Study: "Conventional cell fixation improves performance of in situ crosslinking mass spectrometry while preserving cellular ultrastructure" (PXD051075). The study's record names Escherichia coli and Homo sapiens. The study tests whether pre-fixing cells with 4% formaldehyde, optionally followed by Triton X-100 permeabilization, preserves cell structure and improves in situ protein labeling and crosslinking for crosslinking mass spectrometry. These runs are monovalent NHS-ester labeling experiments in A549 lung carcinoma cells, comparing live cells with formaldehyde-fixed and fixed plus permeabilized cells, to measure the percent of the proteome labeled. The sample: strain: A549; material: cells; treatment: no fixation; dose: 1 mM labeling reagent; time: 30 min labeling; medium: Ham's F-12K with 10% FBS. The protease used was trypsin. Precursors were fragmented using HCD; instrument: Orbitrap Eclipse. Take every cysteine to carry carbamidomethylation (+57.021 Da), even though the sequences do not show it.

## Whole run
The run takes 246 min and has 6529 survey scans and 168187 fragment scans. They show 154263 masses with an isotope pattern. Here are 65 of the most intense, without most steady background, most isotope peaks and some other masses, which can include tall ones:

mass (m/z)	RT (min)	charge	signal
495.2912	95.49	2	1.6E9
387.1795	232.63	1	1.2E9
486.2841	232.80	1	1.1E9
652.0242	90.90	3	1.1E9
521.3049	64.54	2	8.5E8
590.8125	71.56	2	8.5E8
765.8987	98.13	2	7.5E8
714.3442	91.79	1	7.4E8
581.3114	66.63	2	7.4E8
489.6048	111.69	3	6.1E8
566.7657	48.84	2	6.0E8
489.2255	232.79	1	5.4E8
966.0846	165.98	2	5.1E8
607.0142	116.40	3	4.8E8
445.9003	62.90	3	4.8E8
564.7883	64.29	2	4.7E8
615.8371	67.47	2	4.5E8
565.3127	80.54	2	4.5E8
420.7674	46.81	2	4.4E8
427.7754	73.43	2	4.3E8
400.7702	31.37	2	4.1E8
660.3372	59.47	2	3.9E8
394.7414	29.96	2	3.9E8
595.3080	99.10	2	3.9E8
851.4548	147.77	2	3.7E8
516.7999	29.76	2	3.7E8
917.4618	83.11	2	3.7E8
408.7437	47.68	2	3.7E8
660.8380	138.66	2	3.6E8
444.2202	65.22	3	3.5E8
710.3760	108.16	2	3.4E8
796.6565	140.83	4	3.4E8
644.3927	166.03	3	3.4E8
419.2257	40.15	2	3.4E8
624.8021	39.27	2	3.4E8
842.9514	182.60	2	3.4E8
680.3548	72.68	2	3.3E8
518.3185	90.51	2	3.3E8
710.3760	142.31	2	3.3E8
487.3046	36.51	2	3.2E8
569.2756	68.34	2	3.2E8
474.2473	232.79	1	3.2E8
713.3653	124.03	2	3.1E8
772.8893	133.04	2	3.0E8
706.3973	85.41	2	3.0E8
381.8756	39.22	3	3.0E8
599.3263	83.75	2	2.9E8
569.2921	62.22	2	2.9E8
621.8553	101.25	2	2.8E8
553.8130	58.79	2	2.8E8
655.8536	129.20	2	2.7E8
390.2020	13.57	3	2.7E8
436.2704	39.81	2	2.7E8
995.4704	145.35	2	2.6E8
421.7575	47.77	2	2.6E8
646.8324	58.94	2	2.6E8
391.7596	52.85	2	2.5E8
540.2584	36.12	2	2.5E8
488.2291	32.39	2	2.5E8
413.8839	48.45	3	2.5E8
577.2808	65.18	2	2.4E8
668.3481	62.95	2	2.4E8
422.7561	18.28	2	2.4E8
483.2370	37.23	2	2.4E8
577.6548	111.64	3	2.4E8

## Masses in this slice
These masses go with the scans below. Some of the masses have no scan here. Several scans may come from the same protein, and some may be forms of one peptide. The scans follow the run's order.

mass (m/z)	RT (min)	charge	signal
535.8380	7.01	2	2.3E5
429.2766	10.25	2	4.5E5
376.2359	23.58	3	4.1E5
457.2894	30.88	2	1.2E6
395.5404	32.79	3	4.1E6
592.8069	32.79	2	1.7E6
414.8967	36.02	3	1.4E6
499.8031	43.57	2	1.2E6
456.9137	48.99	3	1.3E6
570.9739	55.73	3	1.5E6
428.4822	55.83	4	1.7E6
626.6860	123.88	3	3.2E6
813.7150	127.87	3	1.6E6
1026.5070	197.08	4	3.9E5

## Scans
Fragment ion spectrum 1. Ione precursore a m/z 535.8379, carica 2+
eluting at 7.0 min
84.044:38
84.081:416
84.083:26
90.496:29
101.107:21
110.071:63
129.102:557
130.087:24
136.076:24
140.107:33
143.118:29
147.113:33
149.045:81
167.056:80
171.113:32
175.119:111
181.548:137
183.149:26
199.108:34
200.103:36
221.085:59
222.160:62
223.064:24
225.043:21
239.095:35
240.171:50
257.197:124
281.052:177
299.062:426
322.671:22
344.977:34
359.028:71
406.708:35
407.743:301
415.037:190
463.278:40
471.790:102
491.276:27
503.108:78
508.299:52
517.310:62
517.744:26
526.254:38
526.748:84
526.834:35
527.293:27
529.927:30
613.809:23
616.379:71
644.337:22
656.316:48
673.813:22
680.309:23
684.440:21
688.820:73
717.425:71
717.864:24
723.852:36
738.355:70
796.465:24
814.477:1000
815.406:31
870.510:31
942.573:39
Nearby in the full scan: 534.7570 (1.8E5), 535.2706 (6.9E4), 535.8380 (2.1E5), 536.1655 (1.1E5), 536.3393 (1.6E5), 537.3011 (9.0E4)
Marked peaks: 175.119 [y1 +R] | 517.310 [y4 +TK(prop)G] | 616.379 [y5 +V] | 717.425 [y6 +T] | 814.477 [y7 +P] | 407.743 [y7++] | 942.573 [y8 +K] | 471.790 [y8++] | 257.197 [b2 +KK] | 796.465 [y7-H2O] | 463.278 [y8-NH3++] | 240.171 [b2-NH3] | 101.107 [a1] | 526.834 [p-H2O++] | 84.081 [immonium K-NH3]
What it could be:
#1 KKPTVTK(prop)GR [fairly high]
From: Translocating chain-associated membrane protein 1 (TRAM1, Q15629)

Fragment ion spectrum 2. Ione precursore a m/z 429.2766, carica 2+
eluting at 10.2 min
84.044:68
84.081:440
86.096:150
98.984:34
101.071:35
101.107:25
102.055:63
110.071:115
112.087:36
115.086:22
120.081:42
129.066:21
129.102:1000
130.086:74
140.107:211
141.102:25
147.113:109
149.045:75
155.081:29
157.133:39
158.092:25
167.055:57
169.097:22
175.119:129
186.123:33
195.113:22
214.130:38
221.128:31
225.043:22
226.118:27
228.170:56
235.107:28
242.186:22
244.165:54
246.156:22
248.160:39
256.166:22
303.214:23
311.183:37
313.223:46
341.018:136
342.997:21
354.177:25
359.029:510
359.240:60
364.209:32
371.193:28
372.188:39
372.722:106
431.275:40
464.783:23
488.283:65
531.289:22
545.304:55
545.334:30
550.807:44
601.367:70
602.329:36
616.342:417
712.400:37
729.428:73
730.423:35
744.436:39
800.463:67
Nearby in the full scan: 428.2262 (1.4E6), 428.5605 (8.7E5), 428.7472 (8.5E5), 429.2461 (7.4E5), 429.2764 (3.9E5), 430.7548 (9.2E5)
Marked peaks: 147.113 [y1 +K] | 248.160 [y2 +T] | 545.334 [y5 +PTV] | 313.223 [b2 +K(prop)K] | 256.166 [b4++ +PT] | 129.102 [y1-H2O] | 130.086 [y1-NH3] | 157.133 [a1] | 84.081 [immonium K-NH3] | 101.107 [immonium K]
What it could be:
#1 K(prop)KPTVTK [very low]
From: Translocating chain-associated membrane protein 1 (TRAM1, Q15629), if the peptide is right

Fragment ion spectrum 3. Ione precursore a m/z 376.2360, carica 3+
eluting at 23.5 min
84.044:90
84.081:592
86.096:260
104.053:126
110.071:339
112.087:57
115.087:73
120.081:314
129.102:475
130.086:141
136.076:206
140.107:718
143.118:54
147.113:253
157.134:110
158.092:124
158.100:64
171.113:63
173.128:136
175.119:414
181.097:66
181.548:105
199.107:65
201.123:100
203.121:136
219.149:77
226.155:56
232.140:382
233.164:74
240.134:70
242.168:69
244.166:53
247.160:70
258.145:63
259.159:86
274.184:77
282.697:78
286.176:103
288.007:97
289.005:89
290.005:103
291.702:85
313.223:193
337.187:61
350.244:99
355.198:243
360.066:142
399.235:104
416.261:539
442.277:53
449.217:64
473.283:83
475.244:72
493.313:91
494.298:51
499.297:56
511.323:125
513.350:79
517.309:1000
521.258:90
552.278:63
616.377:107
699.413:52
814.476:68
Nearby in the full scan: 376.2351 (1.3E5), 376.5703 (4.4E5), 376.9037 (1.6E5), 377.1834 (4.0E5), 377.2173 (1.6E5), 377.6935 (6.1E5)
Compared with scan 1, the neutral mass is about 56.02 Da heavier. Shared peaks include scan 1's y1, y4, y5 and y7. Shifted by that mass: that scan's b2 to 313.223.
Marked peaks: 175.119 [y1 +R] | 232.140 [y2 +G] | 416.261 [y3 +K(prop)] | 517.309 [y4 +T] | 259.159 [y4++] | 616.377 [y5 +V] | 814.476 [y7 +PT] | 313.223 [b2 +KK(prop)] | 511.323 [b4 +PT] | 158.092 [y1-NH3] | 399.235 [y3-NH3] | 499.297 [y4-H2O] | 699.413 [y6-H2O] | 493.313 [b4-H2O] | 494.298 [b4-NH3] | 247.160 [b4-H2O++] | 84.081 [immonium K-NH3] | 112.087 [immonium R-NH3]
What it could be:
#1 KK(prop)PTVTK(prop)GR [fairly high]
From: Translocating chain-associated membrane protein 1 (TRAM1, Q15629)

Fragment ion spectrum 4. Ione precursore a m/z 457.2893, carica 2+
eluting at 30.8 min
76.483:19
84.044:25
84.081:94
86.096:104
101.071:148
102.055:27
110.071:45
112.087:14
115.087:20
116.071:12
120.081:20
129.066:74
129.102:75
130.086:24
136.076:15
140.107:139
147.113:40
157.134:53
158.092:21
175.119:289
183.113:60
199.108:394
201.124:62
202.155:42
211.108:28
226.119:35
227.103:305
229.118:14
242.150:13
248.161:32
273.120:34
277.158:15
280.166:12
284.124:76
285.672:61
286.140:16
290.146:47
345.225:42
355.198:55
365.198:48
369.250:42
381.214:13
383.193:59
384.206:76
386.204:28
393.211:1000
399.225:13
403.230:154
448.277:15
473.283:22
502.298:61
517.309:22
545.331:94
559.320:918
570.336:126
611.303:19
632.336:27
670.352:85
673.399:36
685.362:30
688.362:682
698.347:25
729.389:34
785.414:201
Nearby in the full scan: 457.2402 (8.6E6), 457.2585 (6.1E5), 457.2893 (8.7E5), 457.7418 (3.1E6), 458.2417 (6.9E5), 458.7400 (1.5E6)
Marked peaks: 147.113 [y1 +K] | 248.161 [y2 +T] | 448.277 [y4 +TV] | 545.331 [y5 +P] | 369.250 [b2 +K(prop)K(prop)] | 129.102 [y1-H2O] | 130.086 [y1-NH3] | 157.134 [a1] | 84.081 [immonium K-NH3]
What it could be:
#1 K(prop)K(prop)PTVTK [low]
From: Translocating chain-associated membrane protein 1 (TRAM1, Q15629), if the peptide is right

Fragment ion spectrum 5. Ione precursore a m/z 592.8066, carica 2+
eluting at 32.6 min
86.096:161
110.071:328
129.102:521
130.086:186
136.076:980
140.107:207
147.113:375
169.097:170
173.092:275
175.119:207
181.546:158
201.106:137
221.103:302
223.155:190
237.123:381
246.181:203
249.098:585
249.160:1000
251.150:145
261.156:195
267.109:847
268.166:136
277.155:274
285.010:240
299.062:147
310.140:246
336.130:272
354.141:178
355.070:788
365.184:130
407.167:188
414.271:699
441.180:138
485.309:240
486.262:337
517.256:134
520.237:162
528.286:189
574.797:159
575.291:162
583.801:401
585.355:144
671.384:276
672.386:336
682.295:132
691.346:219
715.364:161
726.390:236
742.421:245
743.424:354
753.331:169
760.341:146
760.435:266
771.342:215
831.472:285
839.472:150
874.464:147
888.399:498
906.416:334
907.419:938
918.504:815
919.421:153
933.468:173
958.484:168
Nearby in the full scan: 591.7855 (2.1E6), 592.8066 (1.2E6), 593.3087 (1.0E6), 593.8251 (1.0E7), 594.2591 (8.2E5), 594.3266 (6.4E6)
Marked peaks: 147.113 [y1 +K] | 246.181 [y2 +V] | 414.271 [y4 +PA] | 485.309 [y5 +A] | 760.435 [y7 +FQ] | 831.472 [y8 +A] | 918.504 [y9 +S] | 528.286 [y10++ +H] | 267.109 [b2 +EH] | 354.141 [b3 +S] | 771.342 [b7] | 129.102 [y1-H2O] | 130.086 [y1-NH3] | 249.098 [b2-H2O] | 336.130 [b3-H2O] | 407.167 [b4-H2O] | 682.295 [b6-H2O] | 753.331 [b7-H2O] | 583.801 [p-H2O++] | 268.166 [internal-PAV] | 110.071 [immonium H]
What it could be:
#1 EHSAFQAPAVK [high]
From: Translocating chain-associated membrane protein 1 (TRAM1, Q15629)

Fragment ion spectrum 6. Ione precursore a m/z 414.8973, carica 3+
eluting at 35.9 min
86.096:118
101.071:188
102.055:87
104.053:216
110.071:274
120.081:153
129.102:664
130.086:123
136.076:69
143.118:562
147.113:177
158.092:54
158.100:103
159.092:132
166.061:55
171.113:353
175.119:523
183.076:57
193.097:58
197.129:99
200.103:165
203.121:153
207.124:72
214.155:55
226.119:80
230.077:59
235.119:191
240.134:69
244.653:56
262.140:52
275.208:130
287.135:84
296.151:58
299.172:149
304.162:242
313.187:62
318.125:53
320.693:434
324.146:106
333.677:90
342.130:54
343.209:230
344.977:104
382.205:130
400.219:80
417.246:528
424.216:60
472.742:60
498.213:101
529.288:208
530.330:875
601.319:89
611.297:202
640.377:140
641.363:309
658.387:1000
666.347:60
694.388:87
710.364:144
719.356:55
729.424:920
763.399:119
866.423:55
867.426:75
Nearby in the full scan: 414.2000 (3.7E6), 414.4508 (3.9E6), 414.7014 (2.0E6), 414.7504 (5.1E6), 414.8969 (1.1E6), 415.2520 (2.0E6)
Marked peaks: 175.119 [y1 +R] | 498.213 [y3 +YC] | 611.297 [y4 +I] | 710.364 [y5 +V] | 424.216 [y6++ +H] | 472.742 [y7++ +P] | 529.288 [y8++ +L] | 158.092 [y1-NH3] | 318.125 [y2-NH3] | 86.096 [immonium L/I] | 110.071 [immonium H] | 136.076 [immonium Y]
What it could be:
#1 KGLPHVIYCR [high]
From: Mothers against decapentaplegic homolog 3 (SMAD3, P84022) (or a close relative)

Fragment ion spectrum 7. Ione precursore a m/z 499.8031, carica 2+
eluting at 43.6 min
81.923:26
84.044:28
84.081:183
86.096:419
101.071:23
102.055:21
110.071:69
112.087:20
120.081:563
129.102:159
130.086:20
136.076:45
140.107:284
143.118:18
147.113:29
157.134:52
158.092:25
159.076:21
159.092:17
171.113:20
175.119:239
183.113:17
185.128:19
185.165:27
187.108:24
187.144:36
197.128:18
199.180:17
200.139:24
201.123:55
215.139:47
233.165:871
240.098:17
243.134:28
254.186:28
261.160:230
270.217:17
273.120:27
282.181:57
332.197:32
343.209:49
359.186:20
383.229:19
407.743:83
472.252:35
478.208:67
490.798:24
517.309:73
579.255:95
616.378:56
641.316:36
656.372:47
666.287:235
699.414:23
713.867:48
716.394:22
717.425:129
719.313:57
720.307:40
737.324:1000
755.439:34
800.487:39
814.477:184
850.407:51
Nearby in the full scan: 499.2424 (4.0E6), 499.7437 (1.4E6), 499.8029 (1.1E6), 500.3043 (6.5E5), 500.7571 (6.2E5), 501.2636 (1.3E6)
Relative to scan 1, this peptide measures about 72.07 Da lighter. Recurring here: that scan's y1, y4, y5, y6, y7 and y7++.
Marked peaks: 175.119 [y1 +R] | 517.309 [y4 +TK(prop)G] | 616.378 [y5 +V] | 717.425 [y6 +T] | 814.477 [y7 +P] | 407.743 [y7++] | 282.181 [b2 +K(prop)P] | 383.229 [b3 +T] | 158.092 [y1-NH3] | 699.414 [y6-H2O] | 157.134 [a1] | 254.186 [a2] | 490.798 [p-H2O++] | 112.087 [immonium R-NH3]
What it could be:
#1 K(prop)PTVTK(prop)GR [fairly high]
From: Translocating chain-associated membrane protein 1 (TRAM1, Q15629)

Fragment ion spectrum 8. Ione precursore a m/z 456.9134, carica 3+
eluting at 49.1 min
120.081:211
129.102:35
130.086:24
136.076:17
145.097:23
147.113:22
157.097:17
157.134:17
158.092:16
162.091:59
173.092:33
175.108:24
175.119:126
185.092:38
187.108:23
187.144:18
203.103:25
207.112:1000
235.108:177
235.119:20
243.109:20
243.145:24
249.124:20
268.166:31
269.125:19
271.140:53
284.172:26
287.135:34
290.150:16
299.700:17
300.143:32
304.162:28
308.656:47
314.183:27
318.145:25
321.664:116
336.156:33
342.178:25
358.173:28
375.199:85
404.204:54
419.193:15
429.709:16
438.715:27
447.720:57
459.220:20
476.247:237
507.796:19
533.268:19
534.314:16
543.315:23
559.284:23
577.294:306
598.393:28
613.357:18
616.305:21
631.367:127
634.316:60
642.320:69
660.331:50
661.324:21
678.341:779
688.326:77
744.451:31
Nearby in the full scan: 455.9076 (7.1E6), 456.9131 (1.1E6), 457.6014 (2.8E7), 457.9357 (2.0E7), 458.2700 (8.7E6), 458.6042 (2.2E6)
Marked peaks: -
What it could be: none found

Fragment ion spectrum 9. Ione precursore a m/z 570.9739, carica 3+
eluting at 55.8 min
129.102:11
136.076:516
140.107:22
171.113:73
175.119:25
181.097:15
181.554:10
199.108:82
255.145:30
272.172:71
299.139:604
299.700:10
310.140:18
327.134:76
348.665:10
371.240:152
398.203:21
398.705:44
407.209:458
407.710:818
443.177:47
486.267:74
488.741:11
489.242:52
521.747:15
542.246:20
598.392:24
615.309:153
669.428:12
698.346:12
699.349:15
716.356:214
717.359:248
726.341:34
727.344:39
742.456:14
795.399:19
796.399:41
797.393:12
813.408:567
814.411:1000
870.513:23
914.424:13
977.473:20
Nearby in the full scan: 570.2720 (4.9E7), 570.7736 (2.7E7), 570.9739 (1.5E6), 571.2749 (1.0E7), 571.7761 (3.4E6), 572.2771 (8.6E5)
Marked peaks: 598.392 [y5] | 299.700 [y5++] | 669.428 [y6 +A] | 348.665 [b5++] | 914.424 [b7 +AF] | 521.747 [b8++ +Q] | 129.102 [y1-H2O]
What it could be:
#1 WREHSAFQAPAVK(prop)K [very low]
#2 WREHSAFQAPAVKK(prop) [very low]
From: Translocating chain-associated membrane protein 1 (TRAM1, Q15629), if the peptide is right

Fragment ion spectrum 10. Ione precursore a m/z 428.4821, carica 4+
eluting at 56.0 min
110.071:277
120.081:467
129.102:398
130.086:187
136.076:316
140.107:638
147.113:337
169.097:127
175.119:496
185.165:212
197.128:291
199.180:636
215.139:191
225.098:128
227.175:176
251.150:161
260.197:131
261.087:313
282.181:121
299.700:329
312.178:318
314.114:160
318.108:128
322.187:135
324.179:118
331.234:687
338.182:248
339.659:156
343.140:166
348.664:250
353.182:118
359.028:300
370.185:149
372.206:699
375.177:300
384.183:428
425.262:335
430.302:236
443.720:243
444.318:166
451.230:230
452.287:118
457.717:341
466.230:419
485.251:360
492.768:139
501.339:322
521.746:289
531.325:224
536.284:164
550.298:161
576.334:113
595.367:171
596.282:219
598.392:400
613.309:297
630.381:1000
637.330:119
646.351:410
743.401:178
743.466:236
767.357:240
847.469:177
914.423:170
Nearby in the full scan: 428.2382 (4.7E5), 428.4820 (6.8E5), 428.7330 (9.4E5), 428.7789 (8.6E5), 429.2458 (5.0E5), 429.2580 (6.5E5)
Marked peaks: 147.113 [y1 +K] | 331.234 [y2 +K(prop)] | 430.302 [y3 +V] | 501.339 [y4 +A] | 598.392 [y5 +P] | 299.700 [y5++] | 348.664 [b5++] | 767.357 [b6 +A] | 384.183 [b6++] | 914.423 [b7 +F] | 457.717 [b7++] | 521.746 [b8++ +Q] | 129.102 [y1-H2O] | 130.086 [y1-NH3] | 339.659 [b5-H2O++] | 375.177 [b6-H2O++] | 452.287 [internal-PAVK(prop)] | 110.071 [immonium H] | 120.081 [immonium F]
What it could be:
#1 WREHSAFQAPAVK(prop)K [fairly high]
From: Translocating chain-associated membrane protein 1 (TRAM1, Q15629)

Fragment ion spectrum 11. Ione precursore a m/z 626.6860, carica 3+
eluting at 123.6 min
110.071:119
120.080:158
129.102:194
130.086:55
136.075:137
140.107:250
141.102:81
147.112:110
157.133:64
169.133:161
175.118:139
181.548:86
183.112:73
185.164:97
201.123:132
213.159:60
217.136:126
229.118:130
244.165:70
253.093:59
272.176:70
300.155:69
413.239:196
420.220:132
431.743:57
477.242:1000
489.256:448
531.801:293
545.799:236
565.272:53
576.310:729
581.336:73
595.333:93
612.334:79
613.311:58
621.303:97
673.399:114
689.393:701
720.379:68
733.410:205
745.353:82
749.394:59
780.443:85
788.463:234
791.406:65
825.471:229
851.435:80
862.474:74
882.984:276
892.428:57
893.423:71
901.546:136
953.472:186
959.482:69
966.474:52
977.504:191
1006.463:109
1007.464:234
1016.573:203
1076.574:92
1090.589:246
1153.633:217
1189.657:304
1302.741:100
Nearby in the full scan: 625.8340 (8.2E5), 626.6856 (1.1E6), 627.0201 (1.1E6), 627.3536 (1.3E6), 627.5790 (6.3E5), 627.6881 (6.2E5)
Marked peaks: 175.118 [y1 +R] | 1076.574 [y10] | 1189.657 [y11 +I] | 595.333 [y11++] | 1302.741 [y12 +L] | 825.471 [y15++ +LSF] | 882.984 [y16++ +D] | 229.118 [b2 +ID] | 576.310 [b5 +LSF] | 689.393 [b6 +L] | 201.123 [a2] | 120.080 [immonium F]
What it could be:
#1 IDLSFLIDGSTSIGKRR [fairly high]
From: Vitrin (VIT, Q6UXI7)

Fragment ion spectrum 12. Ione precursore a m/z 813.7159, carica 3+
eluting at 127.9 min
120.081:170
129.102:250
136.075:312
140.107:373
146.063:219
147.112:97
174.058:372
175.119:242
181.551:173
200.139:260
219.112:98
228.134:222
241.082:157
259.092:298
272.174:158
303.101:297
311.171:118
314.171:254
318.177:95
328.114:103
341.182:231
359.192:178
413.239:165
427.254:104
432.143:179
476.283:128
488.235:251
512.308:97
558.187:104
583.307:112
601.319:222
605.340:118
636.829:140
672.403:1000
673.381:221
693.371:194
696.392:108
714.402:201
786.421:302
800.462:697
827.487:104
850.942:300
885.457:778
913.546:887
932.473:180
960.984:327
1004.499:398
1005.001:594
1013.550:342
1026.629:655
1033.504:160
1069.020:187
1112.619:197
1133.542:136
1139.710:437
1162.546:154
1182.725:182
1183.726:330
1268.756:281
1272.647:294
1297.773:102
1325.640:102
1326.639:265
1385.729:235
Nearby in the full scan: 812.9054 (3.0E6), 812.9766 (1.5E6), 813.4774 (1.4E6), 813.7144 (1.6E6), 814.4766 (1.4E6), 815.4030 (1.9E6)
Marked peaks: 175.119 [y1 +R] | 673.381 [y5] | 885.457 [y7 +PD] | 1013.550 [y8 +K] | 1112.619 [y9 +V] | 1272.647 [y10 +C] | 636.829 [y10++] | 1385.729 [y11 +L] | 693.371 [y11++] | 786.421 [y13++ +SV] | 850.942 [y14++ +E] | 932.473 [y15++ +Y] | 960.984 [y16++ +G] | 1004.499 [y17++ +S] | 1069.020 [y18++ +E] | 1133.542 [y19++ +E] | 174.058 [b1 +(ac)-M] | 303.101 [b2 +E] | 432.143 [b3 +E] | 558.187 [b5-H2O] | 146.063 [a1] | 341.182 [internal-KPD] | 136.075 [immonium Y] | 1005.001 [y17++ 13C]
What it could be:
#1 (ac)-MEESGYESVLCVKPDVHVYR [high]
From: Adaptin ear-binding coat-associated protein 2 (NECAP2, Q9NVZ3)

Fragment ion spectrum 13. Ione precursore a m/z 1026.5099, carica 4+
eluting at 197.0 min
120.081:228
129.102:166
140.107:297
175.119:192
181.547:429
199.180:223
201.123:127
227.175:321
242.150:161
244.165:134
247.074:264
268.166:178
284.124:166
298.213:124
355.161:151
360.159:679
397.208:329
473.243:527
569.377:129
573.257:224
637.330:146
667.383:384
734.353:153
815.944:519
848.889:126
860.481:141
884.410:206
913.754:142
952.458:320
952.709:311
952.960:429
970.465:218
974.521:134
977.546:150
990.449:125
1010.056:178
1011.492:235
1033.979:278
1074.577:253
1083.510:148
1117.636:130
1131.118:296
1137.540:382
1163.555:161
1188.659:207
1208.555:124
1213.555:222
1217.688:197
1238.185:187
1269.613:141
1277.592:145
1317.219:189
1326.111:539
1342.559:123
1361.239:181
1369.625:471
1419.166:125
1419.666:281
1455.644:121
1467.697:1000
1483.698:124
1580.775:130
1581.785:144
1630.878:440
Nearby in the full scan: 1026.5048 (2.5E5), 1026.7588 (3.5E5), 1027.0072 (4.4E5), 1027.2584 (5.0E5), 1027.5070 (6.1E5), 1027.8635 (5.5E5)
Marked peaks: 175.119 [y1 +R] | 573.257 [y4 +TCH] | 848.889 [y13++] | 1033.979 [y16++ +QEI] | 1083.510 [y17++ +V] | 1213.555 [y19++ +EM] | 1277.592 [y20++ +Q] | 1326.111 [y21++ +P] | 884.410 [y21+++] | 1369.625 [y22++ +S] | 1419.166 [y23++ +V] | 227.175 [b2 +IL] | 298.213 [b3 +A] | 199.180 [a2] | 268.166 [internal-PGI] | 355.161 [internal-PQE] | 397.208 [internal-PGIE] | 120.081 [immonium F] | 1419.666 [y23++ 13C]
What it could be:
#1 ILAPGIEPFSLQVSPQEMVQEIHQVLMDREDTCHR [fairly high]
From: Clustered mitochondria protein homolog (CLUH, O75153)
Further peaks fit a co-eluting peptide: DMIILPEMVGSMVGVYNGK, 2+, precursor 1027.01. Ions: 247.074 [b2] | 360.159 [b3] | 473.243 [b4] | 637.330 [y6] | 1011.492 [y10] | 1467.697 [y14] | 1580.775 [y15]

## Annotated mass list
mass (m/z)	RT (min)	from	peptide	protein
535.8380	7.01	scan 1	KKPTVTK(prop)GR	TRAM1
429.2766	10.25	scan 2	K(prop)KPTVTK (only a guess)	TRAM1, if the peptide is right
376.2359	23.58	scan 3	KK(prop)PTVTK(prop)GR	TRAM1
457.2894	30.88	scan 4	K(prop)K(prop)PTVTK (only a guess)	TRAM1, if the peptide is right
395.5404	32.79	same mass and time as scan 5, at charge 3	EHSAFQAPAVK	TRAM1
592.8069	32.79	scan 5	EHSAFQAPAVK	TRAM1
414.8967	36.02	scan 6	KGLPHVIYCR	SMAD3 (or a close relative)
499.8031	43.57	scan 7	K(prop)PTVTK(prop)GR	TRAM1
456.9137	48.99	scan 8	unknown	-
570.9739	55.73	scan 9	WREHSAFQAPAVK(prop)K (only a guess)	TRAM1, if the peptide is right
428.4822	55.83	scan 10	WREHSAFQAPAVK(prop)K	TRAM1
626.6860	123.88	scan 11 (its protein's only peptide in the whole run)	IDLSFLIDGSTSIGKRR	VIT (rests on one peptide)
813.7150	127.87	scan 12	(ac)-MEESGYESVLCVKPDVHVYR	NECAP2
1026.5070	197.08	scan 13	ILAPGIEPFSLQVSPQEMVQEIHQVLMDREDTCHR	CLUH

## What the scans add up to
- Scans 1, 3, 5, 7 and 10: 4 peptides of Translocating chain-associated membrane protein 1 (TRAM1, Q15629). These scans cover residues 323-344 of its 374 residues. Scans 2, 4 and 9 may belong here too.